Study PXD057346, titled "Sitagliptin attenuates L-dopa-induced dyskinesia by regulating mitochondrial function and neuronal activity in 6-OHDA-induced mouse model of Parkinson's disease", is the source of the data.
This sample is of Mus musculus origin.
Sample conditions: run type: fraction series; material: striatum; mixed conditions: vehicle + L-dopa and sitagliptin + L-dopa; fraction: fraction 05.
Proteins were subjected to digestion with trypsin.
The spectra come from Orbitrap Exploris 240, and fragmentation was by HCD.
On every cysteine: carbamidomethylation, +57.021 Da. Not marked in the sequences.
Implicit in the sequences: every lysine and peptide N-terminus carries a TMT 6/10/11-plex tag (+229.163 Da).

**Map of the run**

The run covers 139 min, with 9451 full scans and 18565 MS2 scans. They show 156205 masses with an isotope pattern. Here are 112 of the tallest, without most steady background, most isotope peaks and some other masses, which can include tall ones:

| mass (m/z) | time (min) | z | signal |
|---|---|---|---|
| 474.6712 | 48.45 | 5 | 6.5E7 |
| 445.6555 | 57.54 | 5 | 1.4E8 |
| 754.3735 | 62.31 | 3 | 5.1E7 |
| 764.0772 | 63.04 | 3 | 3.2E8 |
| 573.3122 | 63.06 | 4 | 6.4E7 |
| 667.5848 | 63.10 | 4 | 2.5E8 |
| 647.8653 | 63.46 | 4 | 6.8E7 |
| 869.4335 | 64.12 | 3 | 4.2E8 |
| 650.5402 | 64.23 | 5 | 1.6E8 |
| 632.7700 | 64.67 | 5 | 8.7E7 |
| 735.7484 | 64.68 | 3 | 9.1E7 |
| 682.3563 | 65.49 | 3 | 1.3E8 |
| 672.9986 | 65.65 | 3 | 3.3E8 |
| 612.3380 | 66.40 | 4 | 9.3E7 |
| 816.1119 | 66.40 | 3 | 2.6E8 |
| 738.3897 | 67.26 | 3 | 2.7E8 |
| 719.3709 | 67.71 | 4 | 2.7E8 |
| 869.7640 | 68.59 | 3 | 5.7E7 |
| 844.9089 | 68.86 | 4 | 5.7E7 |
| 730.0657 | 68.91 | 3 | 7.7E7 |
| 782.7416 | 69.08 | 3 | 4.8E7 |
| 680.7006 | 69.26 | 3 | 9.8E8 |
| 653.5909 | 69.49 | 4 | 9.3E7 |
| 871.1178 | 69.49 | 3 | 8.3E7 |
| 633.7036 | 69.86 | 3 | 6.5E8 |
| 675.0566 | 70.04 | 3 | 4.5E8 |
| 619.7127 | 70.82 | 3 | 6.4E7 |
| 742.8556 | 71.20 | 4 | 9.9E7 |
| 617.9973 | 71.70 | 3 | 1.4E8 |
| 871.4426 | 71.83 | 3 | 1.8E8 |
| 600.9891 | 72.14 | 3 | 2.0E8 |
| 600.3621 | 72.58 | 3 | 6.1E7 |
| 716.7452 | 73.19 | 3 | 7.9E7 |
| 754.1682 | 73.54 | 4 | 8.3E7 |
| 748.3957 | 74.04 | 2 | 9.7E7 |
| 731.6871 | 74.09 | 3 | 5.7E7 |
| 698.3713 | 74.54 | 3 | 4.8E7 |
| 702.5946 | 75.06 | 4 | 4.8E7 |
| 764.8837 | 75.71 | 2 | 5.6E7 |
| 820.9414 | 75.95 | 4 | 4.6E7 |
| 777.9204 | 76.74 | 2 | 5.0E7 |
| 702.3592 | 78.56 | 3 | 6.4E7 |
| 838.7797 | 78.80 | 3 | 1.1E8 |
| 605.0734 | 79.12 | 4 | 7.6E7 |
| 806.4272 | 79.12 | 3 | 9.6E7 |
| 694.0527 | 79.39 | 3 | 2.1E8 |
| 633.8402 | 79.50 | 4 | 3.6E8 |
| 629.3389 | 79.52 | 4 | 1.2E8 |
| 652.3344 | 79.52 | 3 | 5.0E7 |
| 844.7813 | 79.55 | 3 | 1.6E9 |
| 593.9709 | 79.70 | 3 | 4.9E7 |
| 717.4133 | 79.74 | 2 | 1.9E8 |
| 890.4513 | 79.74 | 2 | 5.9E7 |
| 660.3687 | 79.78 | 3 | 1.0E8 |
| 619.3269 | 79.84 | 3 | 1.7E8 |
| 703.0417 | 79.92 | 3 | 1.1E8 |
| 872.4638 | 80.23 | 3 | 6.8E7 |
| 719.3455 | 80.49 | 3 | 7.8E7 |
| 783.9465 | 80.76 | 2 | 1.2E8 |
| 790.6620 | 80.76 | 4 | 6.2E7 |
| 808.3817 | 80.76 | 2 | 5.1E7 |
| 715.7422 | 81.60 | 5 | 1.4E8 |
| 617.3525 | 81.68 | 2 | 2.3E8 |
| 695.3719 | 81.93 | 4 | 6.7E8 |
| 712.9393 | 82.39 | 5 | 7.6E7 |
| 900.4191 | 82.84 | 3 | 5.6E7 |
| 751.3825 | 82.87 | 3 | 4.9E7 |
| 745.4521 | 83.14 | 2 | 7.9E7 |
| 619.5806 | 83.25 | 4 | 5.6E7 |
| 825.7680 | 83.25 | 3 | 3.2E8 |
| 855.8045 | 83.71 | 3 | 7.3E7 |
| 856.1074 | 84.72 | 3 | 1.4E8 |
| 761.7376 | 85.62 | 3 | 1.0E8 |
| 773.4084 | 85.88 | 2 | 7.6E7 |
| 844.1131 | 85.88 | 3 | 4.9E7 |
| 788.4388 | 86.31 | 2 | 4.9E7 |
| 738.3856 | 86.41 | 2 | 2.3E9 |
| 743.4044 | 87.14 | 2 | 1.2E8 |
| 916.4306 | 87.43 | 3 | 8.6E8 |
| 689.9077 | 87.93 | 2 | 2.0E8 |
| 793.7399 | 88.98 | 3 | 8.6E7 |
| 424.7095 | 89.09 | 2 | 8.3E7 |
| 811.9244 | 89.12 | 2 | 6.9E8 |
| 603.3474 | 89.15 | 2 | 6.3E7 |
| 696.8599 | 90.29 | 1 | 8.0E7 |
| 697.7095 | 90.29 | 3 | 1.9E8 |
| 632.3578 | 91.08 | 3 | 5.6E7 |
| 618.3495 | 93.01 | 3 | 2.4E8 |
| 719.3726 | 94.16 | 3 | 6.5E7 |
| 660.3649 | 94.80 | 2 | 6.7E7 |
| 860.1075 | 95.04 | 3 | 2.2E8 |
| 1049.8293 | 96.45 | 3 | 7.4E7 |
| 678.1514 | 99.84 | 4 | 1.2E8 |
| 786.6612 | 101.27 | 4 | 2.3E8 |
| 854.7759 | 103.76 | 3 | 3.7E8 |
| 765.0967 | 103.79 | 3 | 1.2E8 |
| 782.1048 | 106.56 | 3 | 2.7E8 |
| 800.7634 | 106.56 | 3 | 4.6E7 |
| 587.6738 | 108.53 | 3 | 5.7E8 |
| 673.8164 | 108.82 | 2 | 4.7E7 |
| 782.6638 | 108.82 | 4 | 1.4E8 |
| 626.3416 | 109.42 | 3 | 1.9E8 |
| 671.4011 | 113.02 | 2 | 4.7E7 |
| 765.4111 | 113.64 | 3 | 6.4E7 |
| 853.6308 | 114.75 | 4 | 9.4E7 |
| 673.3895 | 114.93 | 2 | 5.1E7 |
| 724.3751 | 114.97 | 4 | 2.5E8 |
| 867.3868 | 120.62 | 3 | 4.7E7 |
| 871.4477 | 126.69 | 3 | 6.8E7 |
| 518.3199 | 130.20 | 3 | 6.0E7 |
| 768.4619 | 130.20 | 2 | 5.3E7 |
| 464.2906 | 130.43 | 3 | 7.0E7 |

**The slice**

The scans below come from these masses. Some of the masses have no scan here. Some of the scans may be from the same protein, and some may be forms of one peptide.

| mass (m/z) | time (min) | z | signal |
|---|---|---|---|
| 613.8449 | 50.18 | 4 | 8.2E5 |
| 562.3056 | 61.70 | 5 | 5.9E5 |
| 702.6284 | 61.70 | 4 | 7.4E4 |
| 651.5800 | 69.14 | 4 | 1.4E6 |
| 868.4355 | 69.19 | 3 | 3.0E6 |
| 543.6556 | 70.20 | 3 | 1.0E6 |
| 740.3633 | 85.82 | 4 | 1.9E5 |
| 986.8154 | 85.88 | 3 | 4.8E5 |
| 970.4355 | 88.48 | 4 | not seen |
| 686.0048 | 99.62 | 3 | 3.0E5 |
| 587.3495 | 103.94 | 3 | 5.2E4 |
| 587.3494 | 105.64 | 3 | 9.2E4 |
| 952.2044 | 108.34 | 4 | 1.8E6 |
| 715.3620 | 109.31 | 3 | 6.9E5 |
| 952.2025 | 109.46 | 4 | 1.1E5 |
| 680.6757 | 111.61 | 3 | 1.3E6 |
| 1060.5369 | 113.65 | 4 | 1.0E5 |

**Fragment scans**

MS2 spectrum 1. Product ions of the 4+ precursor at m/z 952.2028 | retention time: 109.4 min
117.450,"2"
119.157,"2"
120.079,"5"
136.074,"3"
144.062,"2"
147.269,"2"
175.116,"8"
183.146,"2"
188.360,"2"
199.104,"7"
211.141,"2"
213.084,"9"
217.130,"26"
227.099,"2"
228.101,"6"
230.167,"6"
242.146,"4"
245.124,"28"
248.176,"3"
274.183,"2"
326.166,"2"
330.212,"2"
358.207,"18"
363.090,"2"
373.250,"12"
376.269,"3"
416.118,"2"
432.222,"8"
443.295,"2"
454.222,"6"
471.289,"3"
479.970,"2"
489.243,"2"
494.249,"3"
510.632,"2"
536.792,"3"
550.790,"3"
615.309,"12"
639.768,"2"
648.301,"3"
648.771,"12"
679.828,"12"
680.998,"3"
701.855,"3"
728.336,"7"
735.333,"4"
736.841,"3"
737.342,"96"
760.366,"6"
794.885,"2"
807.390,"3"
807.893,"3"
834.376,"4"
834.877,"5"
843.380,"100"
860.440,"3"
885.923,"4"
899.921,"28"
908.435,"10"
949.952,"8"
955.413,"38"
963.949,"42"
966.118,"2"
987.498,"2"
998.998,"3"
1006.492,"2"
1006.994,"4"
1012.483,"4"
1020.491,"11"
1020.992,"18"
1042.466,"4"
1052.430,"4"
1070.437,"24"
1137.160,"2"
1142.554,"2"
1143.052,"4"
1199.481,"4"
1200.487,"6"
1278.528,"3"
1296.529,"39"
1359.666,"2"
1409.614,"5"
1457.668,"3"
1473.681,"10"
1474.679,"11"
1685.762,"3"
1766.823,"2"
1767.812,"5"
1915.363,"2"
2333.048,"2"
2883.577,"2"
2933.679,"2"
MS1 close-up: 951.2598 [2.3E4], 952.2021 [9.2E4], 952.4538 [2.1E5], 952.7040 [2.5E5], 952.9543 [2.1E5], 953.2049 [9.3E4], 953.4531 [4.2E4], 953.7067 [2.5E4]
Suggested sequence: SDGRDVQLEEDPDLQLPFLLPEDGYSCDVVR
Probability correct: 0.99
Source protein: Afadin (Afdn, Q9QZQ1)
Fragment ions: y(1) = 175.12, y(2) = 274.18, y(3) = 373.25, y(5) = 648.30, y(6) = 735.33, y(8) = 955.41, y(9) = 1070.44, y(10) = 1199.48, y(11) = 1296.53, y(11) 2+ = 648.77, y(12) = 1409.61, y(15) = 1766.82, b(2) = 432.22, b(3) = 489.24, b(5) = 760.37, b(7) = 987.50, b(7) 2+ = 494.25, b(8) 2+ = 550.79, b(9) 2+ = 615.31, b(10) 2+ = 679.83, b(11) = 1473.68, b(11) 2+ = 737.34, b(13) = 1685.76, b(13) 2+ = 843.38, b(14) 2+ = 899.92, b(15) 2+ = 963.95, b(16) 2+ = 1020.49, b(18) 2+ = 1142.55, y(9)-H2O = 1052.43, y(11)-H2O = 1278.53, y(11)-H2O 2+ = 639.77, b(11)-H2O 2+ = 728.34, b(13)-H2O 2+ = 834.38, b(22)-H2O 2+ = 1359.67, LP-CO internal = 183.15, PE-CO internal = 199.10, LP internal = 211.14, DP internal = 213.08, PF-CO internal = 217.13, PE internal = 227.10, QL internal = 242.15, PF internal = 245.12, PDL internal = 326.17, LPF internal = 358.21, SCD internal = 363.09, PDLQ internal = 454.22, LPFL internal = 471.29, immonium F = 120.08, immonium Y = 136.07, whole tag = 230.17, b(13)-H2O 2+ iso1 = 834.88, b(16) 2+ iso1 = 1020.99, b(18) 2+ iso1 = 1143.05, b(11) iso1 = 1474.68, y(15) iso1 = 1767.81

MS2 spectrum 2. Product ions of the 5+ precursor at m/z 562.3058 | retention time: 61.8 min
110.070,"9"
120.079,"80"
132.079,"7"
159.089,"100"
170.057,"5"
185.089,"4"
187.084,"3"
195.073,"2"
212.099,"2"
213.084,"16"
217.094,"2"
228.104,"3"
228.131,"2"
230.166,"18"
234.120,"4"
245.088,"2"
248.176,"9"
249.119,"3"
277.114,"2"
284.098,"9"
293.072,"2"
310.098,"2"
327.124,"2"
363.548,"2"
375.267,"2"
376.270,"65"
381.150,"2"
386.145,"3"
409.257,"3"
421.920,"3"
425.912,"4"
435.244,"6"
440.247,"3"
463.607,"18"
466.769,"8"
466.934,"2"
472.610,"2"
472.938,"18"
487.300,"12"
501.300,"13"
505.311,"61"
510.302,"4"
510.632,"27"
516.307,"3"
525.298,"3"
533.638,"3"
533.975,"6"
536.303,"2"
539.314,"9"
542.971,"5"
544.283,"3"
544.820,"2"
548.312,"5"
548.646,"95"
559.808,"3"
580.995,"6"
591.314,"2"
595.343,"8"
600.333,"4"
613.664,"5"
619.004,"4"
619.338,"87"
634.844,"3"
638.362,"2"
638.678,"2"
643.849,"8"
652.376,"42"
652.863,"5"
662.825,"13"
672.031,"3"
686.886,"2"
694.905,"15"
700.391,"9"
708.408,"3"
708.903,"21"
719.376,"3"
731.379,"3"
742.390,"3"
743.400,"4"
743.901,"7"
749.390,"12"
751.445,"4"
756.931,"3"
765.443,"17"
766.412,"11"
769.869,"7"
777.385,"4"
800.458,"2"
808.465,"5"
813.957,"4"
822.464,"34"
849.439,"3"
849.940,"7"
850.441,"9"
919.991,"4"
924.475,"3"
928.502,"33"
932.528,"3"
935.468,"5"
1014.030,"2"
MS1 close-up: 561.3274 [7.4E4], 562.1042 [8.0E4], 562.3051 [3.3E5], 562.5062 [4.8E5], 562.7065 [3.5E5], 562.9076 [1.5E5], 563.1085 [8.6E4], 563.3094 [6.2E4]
Suggested sequence: TKEN(+0.98)RQSIINPDWNFEK
Probability correct: 0.98
Source protein: Vesicle-fusing ATPase (Nsf, P46460)
Fragment ions: y(1) = 376.27, y(2) = 505.31, y(3) = 652.38, y(4) = 766.41, b(3) 2+ = 409.26, b(4) = 932.53, b(4) 2+ = 466.77, b(5) 2+ = 544.82, b(5) 3+ = 363.55, b(7) 3+ = 435.24, b(8) 2+ = 708.90, b(8) 3+ = 472.94, b(9) 2+ = 765.44, b(9) 3+ = 510.63, b(10) 2+ = 822.46, b(10) 3+ = 548.65, b(11) 3+ = 581.00, b(12) 2+ = 928.50, b(12) 3+ = 619.34, b(14) 3+ = 719.38, y(2)-H2O = 487.30, y(4)-NH3 = 749.39, y(5)-NH3 = 935.47, b(5)-NH3 2+ = 536.30, b(6)-NH3 2+ = 600.33, b(7)-NH3 2+ = 643.85, b(8)-NH3 2+ = 700.39, b(9)-NH3 2+ = 756.93, b(10)-NH3 2+ = 813.96, b(12)-NH3 2+ = 919.99, PD-CO internal = 185.09, NP internal = 212.10, PD internal = 213.08, IN internal = 228.13, FE-CO internal = 249.12, FE internal = 277.11, NPD internal = 327.12, immonium F = 120.08, immonium W = 159.09, whole tag = 230.17

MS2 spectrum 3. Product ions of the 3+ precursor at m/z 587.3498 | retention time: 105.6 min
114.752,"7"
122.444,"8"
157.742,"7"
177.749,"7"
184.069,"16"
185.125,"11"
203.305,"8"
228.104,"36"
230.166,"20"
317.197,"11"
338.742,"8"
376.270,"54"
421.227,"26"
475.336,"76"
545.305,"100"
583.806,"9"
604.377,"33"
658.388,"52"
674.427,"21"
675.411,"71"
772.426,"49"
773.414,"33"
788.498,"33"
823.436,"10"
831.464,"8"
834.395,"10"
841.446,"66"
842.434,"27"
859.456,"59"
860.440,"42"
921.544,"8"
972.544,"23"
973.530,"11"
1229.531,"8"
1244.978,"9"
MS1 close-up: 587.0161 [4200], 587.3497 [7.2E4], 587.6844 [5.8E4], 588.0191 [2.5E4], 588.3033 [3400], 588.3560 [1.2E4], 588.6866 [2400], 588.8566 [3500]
Suggested sequence: SLNLDSIIAEVK
Probability correct: 0.99
Source protein: Keratin 90 (Krt90, E9Q1Z0) (or a close relative)
Fragment ions: y(1) = 376.27, y(2) = 475.34, y(3) = 604.38, y(4) = 675.41, y(5) = 788.50, b(1) = 317.20, b(5) = 772.43, b(6) = 859.46, b(7) = 972.54, y(4)-NH3 = 658.39, b(6)-H2O = 841.45, b(6)-NH3 = 842.43, a(6) = 831.46, IA internal = 185.13, whole tag = 230.17

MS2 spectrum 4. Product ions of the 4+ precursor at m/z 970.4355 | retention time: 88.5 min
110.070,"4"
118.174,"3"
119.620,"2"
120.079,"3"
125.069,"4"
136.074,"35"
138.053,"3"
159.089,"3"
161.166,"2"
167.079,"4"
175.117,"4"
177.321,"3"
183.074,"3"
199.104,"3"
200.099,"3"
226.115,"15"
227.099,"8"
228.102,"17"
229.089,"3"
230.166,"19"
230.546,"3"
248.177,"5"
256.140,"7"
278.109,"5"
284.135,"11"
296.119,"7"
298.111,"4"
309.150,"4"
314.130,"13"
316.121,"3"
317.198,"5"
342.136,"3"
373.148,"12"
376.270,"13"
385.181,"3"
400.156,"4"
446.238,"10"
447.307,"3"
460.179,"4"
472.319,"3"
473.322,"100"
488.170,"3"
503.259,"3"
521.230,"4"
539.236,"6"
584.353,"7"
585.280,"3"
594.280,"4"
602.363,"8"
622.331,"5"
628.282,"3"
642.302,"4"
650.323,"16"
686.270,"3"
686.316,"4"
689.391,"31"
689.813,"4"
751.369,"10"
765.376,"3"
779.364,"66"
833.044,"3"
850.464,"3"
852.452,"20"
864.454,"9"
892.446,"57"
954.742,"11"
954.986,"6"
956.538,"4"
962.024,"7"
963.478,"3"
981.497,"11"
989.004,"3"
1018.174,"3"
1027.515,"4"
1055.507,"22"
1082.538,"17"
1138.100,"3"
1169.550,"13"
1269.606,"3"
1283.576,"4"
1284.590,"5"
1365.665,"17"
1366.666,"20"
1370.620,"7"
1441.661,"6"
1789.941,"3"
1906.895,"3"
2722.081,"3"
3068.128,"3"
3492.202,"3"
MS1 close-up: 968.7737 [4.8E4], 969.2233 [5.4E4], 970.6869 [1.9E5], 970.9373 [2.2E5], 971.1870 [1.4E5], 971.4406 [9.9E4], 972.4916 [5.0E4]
Suggested sequence: SEGFELYNNSAQN(+0.98)GSPESPQM(+15.99)PWTEYSEPK
Probability correct: 0.80
Source protein: Afadin (Afdn, Q9QZQ1), if the peptide is right
Fragment ions: y(1) = 376.27, y(2) = 473.32, y(3) = 602.36, y(4) = 689.39, y(5) = 852.45, y(6) = 981.50, y(7) = 1082.54, y(9) = 1365.67, b(1) = 317.20, b(2) = 446.24, b(3) = 503.26, b(4) = 650.32, b(5) = 779.36, b(6) = 892.45, b(7) = 1055.51, b(8) = 1169.55, b(10) = 1370.62, b(11) = 1441.66, y(3)-H2O = 584.35, y(6)-H2O = 963.48, a(4) = 622.33, a(5) = 751.37, a(6) = 864.45, a(7) = 1027.52, PE-CO internal = 199.10, AQ internal = 200.10, PQ internal = 226.12, PE internal = 227.10, NN internal = 229.09, PW-CO internal = 256.14, YN internal = 278.11, PW internal = 284.14, SPE-H2O internal = 296.12, NNS-H2O internal = 298.11, SPE internal = 314.13, NNS internal = 316.12, PQM(+15.99) internal = 373.15, PWT internal = 385.18, SPQM(+15.99) internal = 460.18, PESPQ internal = 539.24, PESPQM(+15.99) internal = 686.27, immonium F = 120.08, immonium Y = 136.07, immonium W = 159.09, whole tag = 230.17, y(9) iso1 = 1366.67

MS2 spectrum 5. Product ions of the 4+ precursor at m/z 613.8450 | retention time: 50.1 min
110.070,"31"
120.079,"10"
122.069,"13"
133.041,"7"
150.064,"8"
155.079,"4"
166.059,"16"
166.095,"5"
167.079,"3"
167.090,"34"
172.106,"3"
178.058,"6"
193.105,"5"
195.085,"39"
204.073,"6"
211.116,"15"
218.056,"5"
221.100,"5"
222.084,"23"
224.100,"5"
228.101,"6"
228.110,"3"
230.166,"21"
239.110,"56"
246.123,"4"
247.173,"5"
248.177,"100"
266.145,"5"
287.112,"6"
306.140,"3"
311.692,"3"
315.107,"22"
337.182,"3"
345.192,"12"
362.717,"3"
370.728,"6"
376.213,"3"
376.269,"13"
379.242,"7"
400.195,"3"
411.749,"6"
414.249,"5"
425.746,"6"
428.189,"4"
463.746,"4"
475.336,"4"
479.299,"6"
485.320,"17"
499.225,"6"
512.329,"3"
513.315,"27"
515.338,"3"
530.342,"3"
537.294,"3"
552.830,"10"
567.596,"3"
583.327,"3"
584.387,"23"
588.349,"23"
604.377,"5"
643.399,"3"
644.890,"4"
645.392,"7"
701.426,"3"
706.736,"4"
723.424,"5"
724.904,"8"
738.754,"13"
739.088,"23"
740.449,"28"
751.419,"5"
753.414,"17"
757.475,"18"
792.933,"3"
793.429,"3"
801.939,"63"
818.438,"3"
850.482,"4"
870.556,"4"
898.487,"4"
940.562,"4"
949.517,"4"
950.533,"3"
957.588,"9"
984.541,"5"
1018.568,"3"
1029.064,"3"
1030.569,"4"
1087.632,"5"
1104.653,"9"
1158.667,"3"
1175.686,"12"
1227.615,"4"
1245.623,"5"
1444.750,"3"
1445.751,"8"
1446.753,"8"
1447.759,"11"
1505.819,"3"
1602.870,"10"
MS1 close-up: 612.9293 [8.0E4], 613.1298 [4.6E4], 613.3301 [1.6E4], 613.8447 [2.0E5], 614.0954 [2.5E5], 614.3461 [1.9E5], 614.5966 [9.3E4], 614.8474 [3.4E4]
Suggested sequence: THPSVVPGCIAFSLPQRK
Probability correct: 0.99
Source protein: Vesicle-fusing ATPase (Nsf, P46460)
Fragment ions: y(1) = 376.27, y(4) = 757.48, y(4) 2+ = 379.24, y(5) = 870.56, y(6) = 957.59, y(6) 2+ = 479.30, y(7) = 1104.65, y(7) 2+ = 552.83, y(8) = 1175.69, y(8) 2+ = 588.35, y(9) 2+ = 644.89, y(10) 2+ = 724.90, y(11) = 1505.82, y(11) 2+ = 753.41, y(12) = 1602.87, y(12) 2+ = 801.94, b(5) = 751.42, b(5) 2+ = 376.21, b(6) = 850.48, b(6) 2+ = 425.75, y(2)-NH3 = 515.34, y(3)-NH3 = 643.40, y(4)-NH3 = 740.45, y(4)-NH3 2+ = 370.73, y(6)-NH3 = 940.56, y(7)-NH3 = 1087.63, y(8)-NH3 = 1158.67, y(12)-H2O 2+ = 792.93, y(12)-NH3 2+ = 793.43, y(16)-NH3 2+ = 984.54, a(5) = 723.42, AFS internal = 306.14, PGC internal = 315.11, PGCI internal = 428.19, PGCIA internal = 499.23, PSVVPG internal = 537.29, immonium H = 110.07, immonium F = 120.08, immonium C(cam) = 133.04, whole tag = 230.17

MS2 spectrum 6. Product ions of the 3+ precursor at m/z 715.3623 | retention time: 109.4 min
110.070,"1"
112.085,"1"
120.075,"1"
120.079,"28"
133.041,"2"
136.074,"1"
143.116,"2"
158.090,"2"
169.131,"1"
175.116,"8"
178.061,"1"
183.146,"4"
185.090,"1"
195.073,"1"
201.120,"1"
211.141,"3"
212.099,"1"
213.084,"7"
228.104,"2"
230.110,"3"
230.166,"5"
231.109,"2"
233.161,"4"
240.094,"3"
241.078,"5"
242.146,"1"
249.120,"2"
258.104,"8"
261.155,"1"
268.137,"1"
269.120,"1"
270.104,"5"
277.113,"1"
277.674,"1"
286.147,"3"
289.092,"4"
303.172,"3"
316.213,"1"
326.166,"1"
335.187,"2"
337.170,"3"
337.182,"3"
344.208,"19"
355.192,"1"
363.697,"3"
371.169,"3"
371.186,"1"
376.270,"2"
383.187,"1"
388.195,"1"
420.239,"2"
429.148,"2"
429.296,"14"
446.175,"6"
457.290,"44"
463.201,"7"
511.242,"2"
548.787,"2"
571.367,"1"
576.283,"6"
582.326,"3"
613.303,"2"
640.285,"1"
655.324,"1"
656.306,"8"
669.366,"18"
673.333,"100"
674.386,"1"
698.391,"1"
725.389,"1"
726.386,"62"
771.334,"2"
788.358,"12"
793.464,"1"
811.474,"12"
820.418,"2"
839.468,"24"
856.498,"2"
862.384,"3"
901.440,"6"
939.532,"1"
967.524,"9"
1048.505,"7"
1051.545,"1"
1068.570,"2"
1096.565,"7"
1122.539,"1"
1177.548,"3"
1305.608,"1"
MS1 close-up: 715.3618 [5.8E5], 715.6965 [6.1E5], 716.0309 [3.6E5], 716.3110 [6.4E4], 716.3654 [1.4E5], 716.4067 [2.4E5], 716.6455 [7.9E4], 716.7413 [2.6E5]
Suggested sequence: NIPN(+0.98)GLQEFLDPLCQR
Probability correct: 0.99
Source protein: Afadin (Afdn, Q9QZQ1)
Fragment ions: y(1) = 175.12, y(2) = 303.17, y(3) = 463.20, y(4) = 576.28, y(5) = 673.33, y(5) 2+ = 337.17, y(6) = 788.36, y(7) = 901.44, y(8) = 1048.51, y(9) = 1177.55, y(10) = 1305.61, b(1) = 344.21, b(2) = 457.29, b(4) = 669.37, b(5) = 726.39, b(6) = 839.47, b(7) = 967.52, b(8) = 1096.57, y(1)-NH3 = 158.09, y(2)-NH3 = 286.15, y(3)-NH3 = 446.18, y(5)-NH3 = 656.31, y(6)-NH3 = 771.33, a(1) = 316.21, a(2) = 429.30, a(5) = 698.39, a(6) = 811.47, a(7) = 939.53, a(8) = 1068.57, IP-CO internal = 183.15, PN(+0.98)-CO internal = 185.09, IP internal = 211.14, PN(+0.98) internal = 213.08, QE-CO internal = 230.11, FL-CO internal = 233.16, QE-H2O internal = 240.09, LQ internal = 242.15, EF-CO internal = 249.12, QE internal = 258.10, FL internal = 261.16, PN(+0.98)G internal = 270.10, EF internal = 277.11, CQ internal = 289.09, IPN(+0.98) internal = 326.17, PLC internal = 371.17, LQE internal = 371.19, IPN(+0.98)G internal = 383.19, PN(+0.98)GLQ internal = 511.24, PN(+0.98)GLQE internal = 640.29, immonium R-NH3 = 112.09, immonium F = 120.08, immonium C(cam) = 133.04, whole tag = 230.17

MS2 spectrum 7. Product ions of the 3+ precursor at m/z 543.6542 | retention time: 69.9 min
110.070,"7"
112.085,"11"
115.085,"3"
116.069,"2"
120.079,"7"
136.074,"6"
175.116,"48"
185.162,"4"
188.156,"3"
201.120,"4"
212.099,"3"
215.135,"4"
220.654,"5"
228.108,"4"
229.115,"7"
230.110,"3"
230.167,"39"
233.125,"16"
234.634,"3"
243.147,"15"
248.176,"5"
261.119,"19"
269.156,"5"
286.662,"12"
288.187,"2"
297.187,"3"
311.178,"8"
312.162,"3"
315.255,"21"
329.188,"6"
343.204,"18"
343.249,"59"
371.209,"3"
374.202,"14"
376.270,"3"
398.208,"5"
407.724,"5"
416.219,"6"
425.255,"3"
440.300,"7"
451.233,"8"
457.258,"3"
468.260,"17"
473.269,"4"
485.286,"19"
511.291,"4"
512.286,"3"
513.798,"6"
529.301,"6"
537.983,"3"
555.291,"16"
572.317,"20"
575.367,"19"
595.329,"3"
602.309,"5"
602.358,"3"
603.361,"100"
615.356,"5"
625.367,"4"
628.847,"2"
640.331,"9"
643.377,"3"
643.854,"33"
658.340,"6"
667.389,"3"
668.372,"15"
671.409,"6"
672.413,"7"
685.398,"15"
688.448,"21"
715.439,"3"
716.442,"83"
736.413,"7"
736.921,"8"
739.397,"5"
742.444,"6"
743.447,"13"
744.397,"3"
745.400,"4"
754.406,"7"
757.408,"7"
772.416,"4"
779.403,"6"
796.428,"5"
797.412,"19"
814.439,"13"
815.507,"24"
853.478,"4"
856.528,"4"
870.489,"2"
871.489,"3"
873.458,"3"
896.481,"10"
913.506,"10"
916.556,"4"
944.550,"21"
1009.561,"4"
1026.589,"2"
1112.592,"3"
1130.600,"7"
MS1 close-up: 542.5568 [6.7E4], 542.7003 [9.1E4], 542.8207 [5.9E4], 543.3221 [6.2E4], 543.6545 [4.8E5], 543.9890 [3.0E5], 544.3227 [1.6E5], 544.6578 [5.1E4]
Suggested sequence: LPYLVELSPGRR
Probability correct: 0.99
Source protein: Afadin (Afdn, Q9QZQ1)
Fragment ions: y(1) = 175.12, y(4) = 485.29, y(4) 2+ = 243.15, y(5) = 572.32, y(5) 2+ = 286.66, y(6) = 685.40, y(6) 2+ = 343.20, y(7) = 814.44, y(7) 2+ = 407.72, y(8) = 913.51, y(8) 2+ = 457.26, y(9) = 1026.59, y(9) 2+ = 513.80, y(10) 2+ = 595.33, y(11) 2+ = 643.85, b(1) = 343.25, b(2) = 440.30, b(3) = 603.36, b(4) = 716.44, b(5) = 815.51, b(6) = 944.55, y(3)-NH3 = 371.21, y(4)-NH3 = 468.26, y(4)-NH3 2+ = 234.63, y(5)-NH3 = 555.29, y(6)-H2O = 667.39, y(6)-NH3 = 668.37, y(7)-H2O = 796.43, y(7)-NH3 = 797.41, y(8)-NH3 = 896.48, y(9)-NH3 = 1009.56, a(1) = 315.26, a(3) = 575.37, a(4) = 688.45, a(6) = 916.56, LS internal = 201.12, VE internal = 229.12, PY-CO internal = 233.13, PY internal = 261.12, PGR internal = 311.18, PYL internal = 374.20, SPGR internal = 398.21, PYLV internal = 473.27, PYLVE internal = 602.31, immonium R-NH3 = 112.09, immonium Y = 136.07, whole tag = 230.17

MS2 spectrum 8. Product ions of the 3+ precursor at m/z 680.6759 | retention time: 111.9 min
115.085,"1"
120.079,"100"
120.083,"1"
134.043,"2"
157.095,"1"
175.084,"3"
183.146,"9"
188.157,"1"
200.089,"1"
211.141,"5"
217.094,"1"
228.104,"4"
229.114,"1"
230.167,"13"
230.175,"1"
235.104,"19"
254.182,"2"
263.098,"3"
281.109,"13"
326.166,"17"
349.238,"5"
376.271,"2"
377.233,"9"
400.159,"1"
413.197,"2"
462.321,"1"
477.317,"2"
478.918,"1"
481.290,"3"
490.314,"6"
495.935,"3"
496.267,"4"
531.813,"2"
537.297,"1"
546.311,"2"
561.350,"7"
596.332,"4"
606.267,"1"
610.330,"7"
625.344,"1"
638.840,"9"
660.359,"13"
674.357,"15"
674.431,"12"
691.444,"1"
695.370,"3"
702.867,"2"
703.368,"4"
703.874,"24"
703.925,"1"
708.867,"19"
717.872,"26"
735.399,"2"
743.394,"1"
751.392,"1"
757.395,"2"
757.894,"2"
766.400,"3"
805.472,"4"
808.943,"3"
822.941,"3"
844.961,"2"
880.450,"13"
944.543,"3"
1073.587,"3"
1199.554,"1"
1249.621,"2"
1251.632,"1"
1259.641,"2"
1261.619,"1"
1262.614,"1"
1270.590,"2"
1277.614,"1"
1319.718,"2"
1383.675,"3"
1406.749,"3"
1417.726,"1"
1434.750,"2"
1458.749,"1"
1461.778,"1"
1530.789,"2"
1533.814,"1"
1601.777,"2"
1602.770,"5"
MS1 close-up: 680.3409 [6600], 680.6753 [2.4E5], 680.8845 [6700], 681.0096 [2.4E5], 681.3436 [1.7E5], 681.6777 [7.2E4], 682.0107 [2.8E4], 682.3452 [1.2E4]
Suggested sequence: FLALMREEGASPLDFD
Probability correct: 0.99
Source protein: Vesicle-fusing ATPase (Nsf, P46460)
Fragment ions: y(1) = 134.04, y(2) = 281.11, y(5) = 606.27, b(1) = 377.23, b(2) = 490.31, b(3) = 561.35, b(4) = 674.43, b(5) = 805.47, b(6) 2+ = 481.29, b(8) 2+ = 610.33, b(9) 2+ = 638.84, b(10) 2+ = 674.36, b(11) = 1434.75, b(11) 2+ = 717.87, b(12) 2+ = 766.40, b(13) 2+ = 822.94, b(14) 2+ = 880.45, y(2)-H2O = 263.10, b(6)-NH3 = 944.54, b(7)-NH3 = 1073.59, b(7)-NH3 2+ = 537.30, b(9)-NH3 = 1259.64, b(11)-H2O 2+ = 708.87, b(12)-H2O 2+ = 757.40, a(1) = 349.24, a(2) = 462.32, a(11) = 1406.75, PL-CO internal = 183.15, PL internal = 211.14, LD internal = 229.11, PLD internal = 326.17, SPLD internal = 413.20, immonium F = 120.08, whole tag = 230.17, b(12)-H2O 2+ iso1 = 757.89

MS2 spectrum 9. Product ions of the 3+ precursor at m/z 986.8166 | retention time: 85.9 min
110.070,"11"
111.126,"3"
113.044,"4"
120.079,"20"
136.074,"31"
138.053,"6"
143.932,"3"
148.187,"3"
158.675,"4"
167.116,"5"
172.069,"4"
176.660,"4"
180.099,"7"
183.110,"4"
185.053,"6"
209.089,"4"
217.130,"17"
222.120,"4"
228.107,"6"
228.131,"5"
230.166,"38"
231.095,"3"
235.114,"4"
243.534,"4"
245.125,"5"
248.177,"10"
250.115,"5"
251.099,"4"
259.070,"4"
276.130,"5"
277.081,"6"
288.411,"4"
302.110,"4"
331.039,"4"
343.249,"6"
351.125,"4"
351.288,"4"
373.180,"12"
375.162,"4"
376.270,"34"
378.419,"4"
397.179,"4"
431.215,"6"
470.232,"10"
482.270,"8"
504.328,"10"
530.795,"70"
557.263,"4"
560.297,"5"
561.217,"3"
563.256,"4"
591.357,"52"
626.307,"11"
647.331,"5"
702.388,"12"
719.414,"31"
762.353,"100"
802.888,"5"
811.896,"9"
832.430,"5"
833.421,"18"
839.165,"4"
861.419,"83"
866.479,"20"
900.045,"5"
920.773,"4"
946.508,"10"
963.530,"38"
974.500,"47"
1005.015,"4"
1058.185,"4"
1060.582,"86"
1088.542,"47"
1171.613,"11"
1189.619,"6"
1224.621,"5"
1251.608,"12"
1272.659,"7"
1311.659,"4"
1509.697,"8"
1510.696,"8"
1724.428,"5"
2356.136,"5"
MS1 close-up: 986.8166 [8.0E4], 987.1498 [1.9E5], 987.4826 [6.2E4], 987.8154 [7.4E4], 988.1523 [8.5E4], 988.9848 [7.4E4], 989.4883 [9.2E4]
Suggested sequence: LGCSDVINYSGNLM(+15.99)EPPFQSQK
Probability correct: 0.99
Source protein: Thioredoxin domain-containing protein 9 (Txndc9, Q9CQ79)
Fragment ions: y(1) = 376.27, y(2) = 504.33, y(3) = 591.36, y(4) = 719.41, y(5) = 866.48, y(6) = 963.53, y(6) 2+ = 482.27, y(7) = 1060.58, y(7) 2+ = 530.80, y(8) = 1189.62, b(1) = 343.25, b(3) = 560.30, b(4) = 647.33, b(5) = 762.35, b(6) = 861.42, b(7) = 974.50, b(8) = 1088.54, b(9) = 1251.61, b(12) = 1509.70, y(4)-NH3 = 702.39, y(6)-NH3 = 946.51, y(8)-H2O = 1171.61, y(9)-CH4SO = 1272.66, a(6) = 833.42, GN internal = 172.07, PF-CO internal = 217.13, IN internal = 228.13, PF internal = 245.13, YS internal = 251.10, M(+15.99)E-H2O internal = 259.07, FQ internal = 276.13, M(+15.99)E internal = 277.08, PFQ internal = 373.18, NLM(+15.99) internal = 375.16, PPFQ internal = 470.23, PPFQS internal = 557.26, immonium F = 120.08, immonium Y = 136.07, whole tag = 230.17, b(12) iso1 = 1510.70

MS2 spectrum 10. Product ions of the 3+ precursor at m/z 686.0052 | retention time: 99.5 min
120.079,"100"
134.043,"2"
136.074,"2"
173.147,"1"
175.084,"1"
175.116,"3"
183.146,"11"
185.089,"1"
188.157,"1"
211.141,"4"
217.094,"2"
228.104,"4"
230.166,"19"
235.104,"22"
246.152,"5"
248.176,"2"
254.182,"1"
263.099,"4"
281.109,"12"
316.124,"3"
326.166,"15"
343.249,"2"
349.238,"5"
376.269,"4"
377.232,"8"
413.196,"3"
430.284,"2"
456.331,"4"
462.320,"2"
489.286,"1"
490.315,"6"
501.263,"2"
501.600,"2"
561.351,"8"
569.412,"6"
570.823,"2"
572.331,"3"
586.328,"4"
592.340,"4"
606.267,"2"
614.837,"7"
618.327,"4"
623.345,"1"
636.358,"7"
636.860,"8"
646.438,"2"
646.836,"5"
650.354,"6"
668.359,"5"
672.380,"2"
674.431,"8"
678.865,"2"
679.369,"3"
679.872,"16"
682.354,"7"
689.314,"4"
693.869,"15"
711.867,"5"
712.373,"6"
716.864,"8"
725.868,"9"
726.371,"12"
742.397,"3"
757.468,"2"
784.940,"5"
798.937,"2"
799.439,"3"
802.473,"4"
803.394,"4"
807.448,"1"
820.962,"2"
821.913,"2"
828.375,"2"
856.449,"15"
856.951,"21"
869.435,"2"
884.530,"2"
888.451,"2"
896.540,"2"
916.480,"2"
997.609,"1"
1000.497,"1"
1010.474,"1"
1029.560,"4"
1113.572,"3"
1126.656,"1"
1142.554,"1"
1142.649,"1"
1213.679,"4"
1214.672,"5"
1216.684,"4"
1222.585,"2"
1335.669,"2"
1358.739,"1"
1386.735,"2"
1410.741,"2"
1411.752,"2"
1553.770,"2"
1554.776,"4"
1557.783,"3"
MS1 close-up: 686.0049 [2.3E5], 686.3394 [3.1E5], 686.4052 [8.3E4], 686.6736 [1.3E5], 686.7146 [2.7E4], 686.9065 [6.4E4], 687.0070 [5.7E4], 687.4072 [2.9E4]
Compared with scan 8, the neutral mass is about 15.99 Da heavier. The peaks in common include that scan's b(1), b(2), b(3), b(4), y(1), y(2) and y(5). Moved by the same mass, divided by the ion's charge: scan 8's b(6) 2+ to 489.29, b(8) 2+ to 618.33, b(9) 2+ to 646.84, b(10) 2+ to 682.35, b(11) 2+ to 725.87.
Suggested sequence: FLALM(+15.99)REEGASPLDFD
Probability correct: 0.99
Source protein: Vesicle-fusing ATPase (Nsf, P46460)
Fragment ions: y(1) = 134.04, y(2) = 281.11, y(5) = 606.27, b(1) = 377.23, b(2) = 490.32, b(3) = 561.35, b(4) = 674.43, b(6) 2+ = 489.29, b(8) 2+ = 618.33, b(9) 2+ = 646.84, b(10) 2+ = 682.35, b(11) 2+ = 725.87, b(14) 2+ = 888.45, y(2)-H2O = 263.10, b(5)-CH4SO = 757.47, b(11)-CH4SO = 1386.74, b(11)-H2O 2+ = 716.86, a(1) = 349.24, a(2) = 462.32, a(4) = 646.44, PLD internal = 326.17, SPLD internal = 413.20, immonium F = 120.08, whole tag = 230.17, b(11) 2+ iso1 = 726.37

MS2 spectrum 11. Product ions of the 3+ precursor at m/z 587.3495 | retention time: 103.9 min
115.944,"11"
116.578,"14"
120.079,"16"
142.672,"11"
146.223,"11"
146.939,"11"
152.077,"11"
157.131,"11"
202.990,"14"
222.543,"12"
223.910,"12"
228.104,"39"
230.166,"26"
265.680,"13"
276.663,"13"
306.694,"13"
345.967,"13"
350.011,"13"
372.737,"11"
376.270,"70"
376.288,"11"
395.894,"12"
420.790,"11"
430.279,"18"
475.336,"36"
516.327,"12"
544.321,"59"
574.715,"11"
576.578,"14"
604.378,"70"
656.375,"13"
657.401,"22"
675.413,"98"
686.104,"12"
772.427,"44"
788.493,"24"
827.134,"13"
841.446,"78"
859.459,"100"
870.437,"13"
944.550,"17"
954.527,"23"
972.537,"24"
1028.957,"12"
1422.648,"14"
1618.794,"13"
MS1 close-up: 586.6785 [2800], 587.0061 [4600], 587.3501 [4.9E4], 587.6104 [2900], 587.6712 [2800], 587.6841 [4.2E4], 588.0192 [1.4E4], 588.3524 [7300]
The same precursor as scan 3, but 2 min earlier. Shared peaks include that scan's b(5), b(6), b(7), y(1), y(2), y(3), y(4) and y(5).
Suggested sequence: SLNLDSIIAEVK
Probability correct: 0.99
Source protein: Keratin 90 (Krt90, E9Q1Z0) (or a close relative)
Fragment ions: y(1) = 376.27, y(2) = 475.34, y(3) = 604.38, y(4) = 675.41, y(5) = 788.49, b(2) = 430.28, b(3) = 544.32, b(4) = 657.40, b(5) = 772.43, b(6) = 859.46, b(7) = 972.54, b(6)-H2O = 841.45, b(7)-H2O = 954.53, a(3) = 516.33, a(7) = 944.55, whole tag = 230.17

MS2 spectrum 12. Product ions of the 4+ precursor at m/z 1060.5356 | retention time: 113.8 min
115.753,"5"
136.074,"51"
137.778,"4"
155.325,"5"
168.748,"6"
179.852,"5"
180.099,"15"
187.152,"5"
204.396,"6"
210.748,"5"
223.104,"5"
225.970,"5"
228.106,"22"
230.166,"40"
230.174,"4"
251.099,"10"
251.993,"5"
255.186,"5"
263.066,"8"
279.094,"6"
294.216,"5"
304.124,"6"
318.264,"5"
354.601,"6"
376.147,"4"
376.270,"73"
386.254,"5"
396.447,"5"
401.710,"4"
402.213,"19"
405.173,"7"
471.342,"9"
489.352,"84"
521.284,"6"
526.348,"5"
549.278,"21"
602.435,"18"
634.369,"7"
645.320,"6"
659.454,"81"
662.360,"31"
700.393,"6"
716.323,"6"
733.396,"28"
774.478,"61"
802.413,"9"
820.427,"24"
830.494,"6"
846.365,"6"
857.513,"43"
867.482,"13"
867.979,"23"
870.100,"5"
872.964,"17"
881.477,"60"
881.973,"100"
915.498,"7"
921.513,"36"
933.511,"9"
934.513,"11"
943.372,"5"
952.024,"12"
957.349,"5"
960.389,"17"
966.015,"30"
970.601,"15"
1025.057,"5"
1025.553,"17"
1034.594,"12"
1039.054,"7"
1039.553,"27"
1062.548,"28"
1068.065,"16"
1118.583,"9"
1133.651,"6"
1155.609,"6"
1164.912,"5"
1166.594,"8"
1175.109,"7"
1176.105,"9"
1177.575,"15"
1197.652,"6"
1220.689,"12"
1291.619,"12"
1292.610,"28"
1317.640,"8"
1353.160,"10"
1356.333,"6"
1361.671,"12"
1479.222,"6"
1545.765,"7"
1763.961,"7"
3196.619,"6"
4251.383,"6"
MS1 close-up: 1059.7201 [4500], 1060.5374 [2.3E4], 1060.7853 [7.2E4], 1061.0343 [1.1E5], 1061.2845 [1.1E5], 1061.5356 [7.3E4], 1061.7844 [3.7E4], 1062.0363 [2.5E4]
Suggested sequence: GDFLASLENDIKPAFGTNQEDYASYIM(+15.99)N(+0.98)GIIK
Probability correct: 0.98
Source protein: Vesicle-fusing ATPase (Nsf, P46460)
Fragment ions: y(1) = 376.27, y(2) = 489.35, y(3) = 602.44, y(4) = 659.45, y(5) = 774.48, y(6) = 921.51, y(7) = 1034.59, y(8) = 1197.65, b(2) = 402.21, b(3) = 549.28, b(4) = 662.36, b(5) = 733.40, b(6) = 820.43, b(7) = 933.51, b(8) = 1062.55, b(10) = 1291.62, b(12) 2+ = 881.48, b(15) 2+ = 1039.05, b(18) 2+ = 1175.11, y(2)-H2O = 471.34, y(6)-CH4SO = 857.51, y(7)-CH4SO = 970.60, y(8)-CH4SO = 1133.65, y(9)-CH4SO = 1220.69, b(6)-H2O = 802.41, b(7)-H2O = 915.50, b(12)-NH3 2+ = 872.96, b(18)-NH3 2+ = 1166.59, a(3) = 521.28, a(4) = 634.37, SY-CO internal = 223.10, SY internal = 251.10, M(+15.99)N(+0.98) internal = 263.07, DY internal = 279.09, IM(+15.99)N(+0.98) internal = 376.15, KPA internal = 526.35, immonium Y = 136.07, whole tag = 230.17, b(12) 2+ iso1 = 881.97

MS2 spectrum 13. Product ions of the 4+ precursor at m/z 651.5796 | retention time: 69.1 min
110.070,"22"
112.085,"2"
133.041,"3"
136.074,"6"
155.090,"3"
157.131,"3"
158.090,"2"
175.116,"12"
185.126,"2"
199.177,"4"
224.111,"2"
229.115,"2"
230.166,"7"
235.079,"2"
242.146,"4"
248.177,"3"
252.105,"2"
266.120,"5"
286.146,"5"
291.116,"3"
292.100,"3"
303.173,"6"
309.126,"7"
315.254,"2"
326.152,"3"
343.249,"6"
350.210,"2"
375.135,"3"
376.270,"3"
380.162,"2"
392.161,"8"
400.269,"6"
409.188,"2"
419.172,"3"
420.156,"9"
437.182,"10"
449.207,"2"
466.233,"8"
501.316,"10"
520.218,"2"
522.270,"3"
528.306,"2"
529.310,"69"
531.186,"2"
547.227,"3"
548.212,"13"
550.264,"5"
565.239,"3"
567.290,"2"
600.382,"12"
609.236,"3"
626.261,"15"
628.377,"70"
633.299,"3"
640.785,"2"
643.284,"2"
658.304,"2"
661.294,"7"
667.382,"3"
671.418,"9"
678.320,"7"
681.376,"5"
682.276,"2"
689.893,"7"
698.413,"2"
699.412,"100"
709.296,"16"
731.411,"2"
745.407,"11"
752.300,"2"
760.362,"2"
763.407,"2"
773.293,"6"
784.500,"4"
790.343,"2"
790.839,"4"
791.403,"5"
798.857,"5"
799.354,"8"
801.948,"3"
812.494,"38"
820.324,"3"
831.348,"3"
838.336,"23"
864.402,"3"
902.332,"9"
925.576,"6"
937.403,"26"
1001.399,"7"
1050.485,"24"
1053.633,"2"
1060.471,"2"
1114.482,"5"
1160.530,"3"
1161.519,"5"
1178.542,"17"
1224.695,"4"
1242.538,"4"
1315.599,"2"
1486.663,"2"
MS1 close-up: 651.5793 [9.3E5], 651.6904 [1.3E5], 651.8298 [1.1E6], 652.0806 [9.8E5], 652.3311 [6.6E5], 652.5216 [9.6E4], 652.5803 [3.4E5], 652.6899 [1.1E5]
Suggested sequence: LGEVALLQGNHQIVEM(+15.99)CYQR
Probability correct: 0.99
Source protein: Coatomer subunit alpha (Copa, Q8CIE6)
Fragment ions: y(1) = 175.12, y(2) = 303.17, y(3) = 466.23, y(4) = 626.26, y(5) = 773.29, y(6) = 902.33, y(7) = 1001.40, y(8) = 1114.48, y(9) = 1242.54, b(1) = 343.25, b(2) = 400.27, b(3) = 529.31, b(4) = 628.38, b(5) = 699.41, b(6) = 812.49, b(7) = 925.58, b(8) = 1053.63, b(10) = 1224.70, b(11) 2+ = 681.38, b(12) 2+ = 745.41, b(13) 2+ = 801.95, y(1)-NH3 = 158.09, y(2)-NH3 = 286.15, y(3)-NH3 = 449.21, y(4)-NH3 = 609.24, y(5)-CH4SO = 709.30, y(6)-CH4SO = 838.34, y(7)-CH4SO = 937.40, y(8)-CH4SO = 1050.49, y(9)-CH4SO = 1178.54, y(10)-CH4SO = 1315.60, y(12)-CH4SO = 1486.66, y(13)-NH3 2+ = 831.35, a(1) = 315.25, a(3) = 501.32, a(4) = 600.38, a(5) = 671.42, a(6) = 784.50, AL-CO internal = 157.13, AL internal = 185.13, NH-CO internal = 224.11, EV internal = 229.12, LQ internal = 242.15, NH internal = 252.11, HQ internal = 266.12, GNH internal = 309.13, NHQ internal = 380.16, QGNH internal = 437.18, immonium H = 110.07, immonium R-NH3 = 112.09, immonium C(cam) = 133.04, immonium Y = 136.07, whole tag = 230.17

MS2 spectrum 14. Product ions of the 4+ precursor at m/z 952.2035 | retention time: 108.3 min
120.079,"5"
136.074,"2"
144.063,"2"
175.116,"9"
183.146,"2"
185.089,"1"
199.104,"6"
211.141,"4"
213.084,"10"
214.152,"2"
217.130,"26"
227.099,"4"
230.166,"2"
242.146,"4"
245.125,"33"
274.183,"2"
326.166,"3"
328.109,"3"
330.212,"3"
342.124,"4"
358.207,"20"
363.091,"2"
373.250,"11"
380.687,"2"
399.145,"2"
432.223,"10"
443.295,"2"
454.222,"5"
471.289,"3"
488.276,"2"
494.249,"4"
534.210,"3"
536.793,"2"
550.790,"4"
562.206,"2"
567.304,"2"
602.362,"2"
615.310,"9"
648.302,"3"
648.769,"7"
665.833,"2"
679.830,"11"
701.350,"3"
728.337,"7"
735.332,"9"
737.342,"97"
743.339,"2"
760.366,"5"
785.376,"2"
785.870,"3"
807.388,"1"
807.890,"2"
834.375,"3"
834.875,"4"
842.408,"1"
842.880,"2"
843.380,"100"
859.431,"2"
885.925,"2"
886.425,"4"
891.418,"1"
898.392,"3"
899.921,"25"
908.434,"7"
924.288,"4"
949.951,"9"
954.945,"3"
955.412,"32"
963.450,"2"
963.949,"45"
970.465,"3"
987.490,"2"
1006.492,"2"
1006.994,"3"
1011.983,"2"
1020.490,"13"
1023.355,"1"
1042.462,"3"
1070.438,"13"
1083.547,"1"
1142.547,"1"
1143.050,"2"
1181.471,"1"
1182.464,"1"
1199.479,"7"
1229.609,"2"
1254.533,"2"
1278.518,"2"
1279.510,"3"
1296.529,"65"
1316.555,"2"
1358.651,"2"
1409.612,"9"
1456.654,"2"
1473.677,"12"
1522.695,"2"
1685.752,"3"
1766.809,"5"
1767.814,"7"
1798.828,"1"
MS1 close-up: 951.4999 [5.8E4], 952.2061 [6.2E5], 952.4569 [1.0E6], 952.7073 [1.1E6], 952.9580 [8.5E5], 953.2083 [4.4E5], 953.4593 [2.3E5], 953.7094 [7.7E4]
Same precursor as scan 1. The peaks in common include scan 1's y(6), y(8), y(9), y(10), y(11), y(11) 2+, y(12) and y(15).
Suggested sequence: SDGRDVQLEEDPDLQLPFLLPEDGYSCDVVR
Probability correct: 0.99
Source protein: Afadin (Afdn, Q9QZQ1)
Fragment ions: y(1) = 175.12, y(2) = 274.18, y(3) = 373.25, y(4) = 488.28, y(5) = 648.30, y(6) = 735.33, y(7) = 898.39, y(8) = 955.41, y(9) = 1070.44, y(10) = 1199.48, y(11) = 1296.53, y(11) 2+ = 648.77, y(12) = 1409.61, y(13) = 1522.70, y(15) = 1766.81, b(2) = 432.22, b(5) = 760.37, b(5) 2+ = 380.69, b(6) = 859.43, b(7) = 987.49, b(7) 2+ = 494.25, b(8) 2+ = 550.79, b(9) = 1229.61, b(9) 2+ = 615.31, b(10) = 1358.65, b(10) 2+ = 679.83, b(11) = 1473.68, b(11) 2+ = 737.34, b(12) 2+ = 785.87, b(13) = 1685.75, b(13) 2+ = 843.38, b(14) = 1798.83, b(14) 2+ = 899.92, b(15) 2+ = 963.95, b(16) 2+ = 1020.49, b(18) 2+ = 1142.55, y(10)-H2O = 1181.47, y(11)-H2O = 1278.52, y(11)-NH3 = 1279.51, b(5)-NH3 = 743.34, b(6)-NH3 = 842.41, b(7)-NH3 = 970.47, b(8)-NH3 = 1083.55, b(11)-NH3 = 1456.65, b(11)-H2O 2+ = 728.34, b(13)-H2O 2+ = 834.38, b(13)-NH3 2+ = 834.88, b(15)-H2O 2+ = 954.95, b(16)-NH3 2+ = 1011.98, LP-CO internal = 183.15, DP-CO internal = 185.09, PE-CO internal = 199.10, LP internal = 211.14, DP internal = 213.08, QL-CO internal = 214.15, PF-CO internal = 217.13, PE internal = 227.10, QL internal = 242.15, PF internal = 245.13, PDL internal = 326.17, DPD internal = 328.11, EDP internal = 342.12, LPF internal = 358.21, SCD internal = 363.09, PEDG internal = 399.15, PDLQ internal = 454.22, LPFL internal = 471.29, PEDGY internal = 562.21, PDLQL internal = 567.30, immonium F = 120.08, immonium Y = 136.07, whole tag = 230.17, b(18) 2+ iso1 = 1143.05, y(10)-H2O iso1 = 1182.46, y(15) iso1 = 1767.81

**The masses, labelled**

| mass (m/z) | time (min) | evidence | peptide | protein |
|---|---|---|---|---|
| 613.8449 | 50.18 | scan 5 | THPSVVPGCIAFSLPQRK | Nsf |
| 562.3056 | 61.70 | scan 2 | TKEN(+0.98)RQSIINPDWNFEK | Nsf |
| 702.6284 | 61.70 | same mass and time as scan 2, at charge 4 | TKEN(+0.98)RQSIINPDWNFEK | Nsf |
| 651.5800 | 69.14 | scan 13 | LGEVALLQGNHQIVEM(+15.99)CYQR | Copa |
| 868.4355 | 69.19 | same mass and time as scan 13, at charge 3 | LGEVALLQGNHQIVEM(+15.99)CYQR | Copa |
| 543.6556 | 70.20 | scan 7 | LPYLVELSPGRR | Afdn |
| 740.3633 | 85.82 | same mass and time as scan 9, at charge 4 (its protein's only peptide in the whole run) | LGCSDVINYSGNLM(+15.99)EPPFQSQK | Txndc9 (rests on one peptide) |
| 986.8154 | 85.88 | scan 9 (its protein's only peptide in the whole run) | LGCSDVINYSGNLM(+15.99)EPPFQSQK | Txndc9 (rests on one peptide) |
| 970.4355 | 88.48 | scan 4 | SEGFELYNNSAQN(+0.98)GSPESPQM(+15.99)PWTEYSEPK (uncertain) | Afdn, if the peptide is right |
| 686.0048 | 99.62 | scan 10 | FLALM(+15.99)REEGASPLDFD | Nsf |
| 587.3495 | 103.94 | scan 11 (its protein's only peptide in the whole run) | SLNLDSIIAEVK | Krt90 (or a close relative) (rests on one peptide) |
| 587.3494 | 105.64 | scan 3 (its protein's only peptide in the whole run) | SLNLDSIIAEVK | Krt90 (or a close relative) (rests on one peptide) |
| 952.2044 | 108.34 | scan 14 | SDGRDVQLEEDPDLQLPFLLPEDGYSCDVVR | Afdn |
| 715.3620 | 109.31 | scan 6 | NIPN(+0.98)GLQEFLDPLCQR | Afdn |
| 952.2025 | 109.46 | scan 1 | SDGRDVQLEEDPDLQLPFLLPEDGYSCDVVR | Afdn |
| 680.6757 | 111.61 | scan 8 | FLALMREEGASPLDFD | Nsf |
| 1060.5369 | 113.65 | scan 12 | GDFLASLENDIKPAFGTNQEDYASYIM(+15.99)N(+0.98)GIIK | Nsf |

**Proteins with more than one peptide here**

- Scans 1, 6, 7 and 14: 3 peptides of Afadin (Afdn, Q9QZQ1). These scans cover residues 384-395 and 916-962 of its 1820 residues. Scan 4 may belong here too.
- Scans 2, 5, 8, 10 and 12: 4 peptides of Vesicle-fusing ATPase (Nsf, P46460). These scans cover residues 51-68, 201-217, 478-509 and 729-744 of its 744 residues.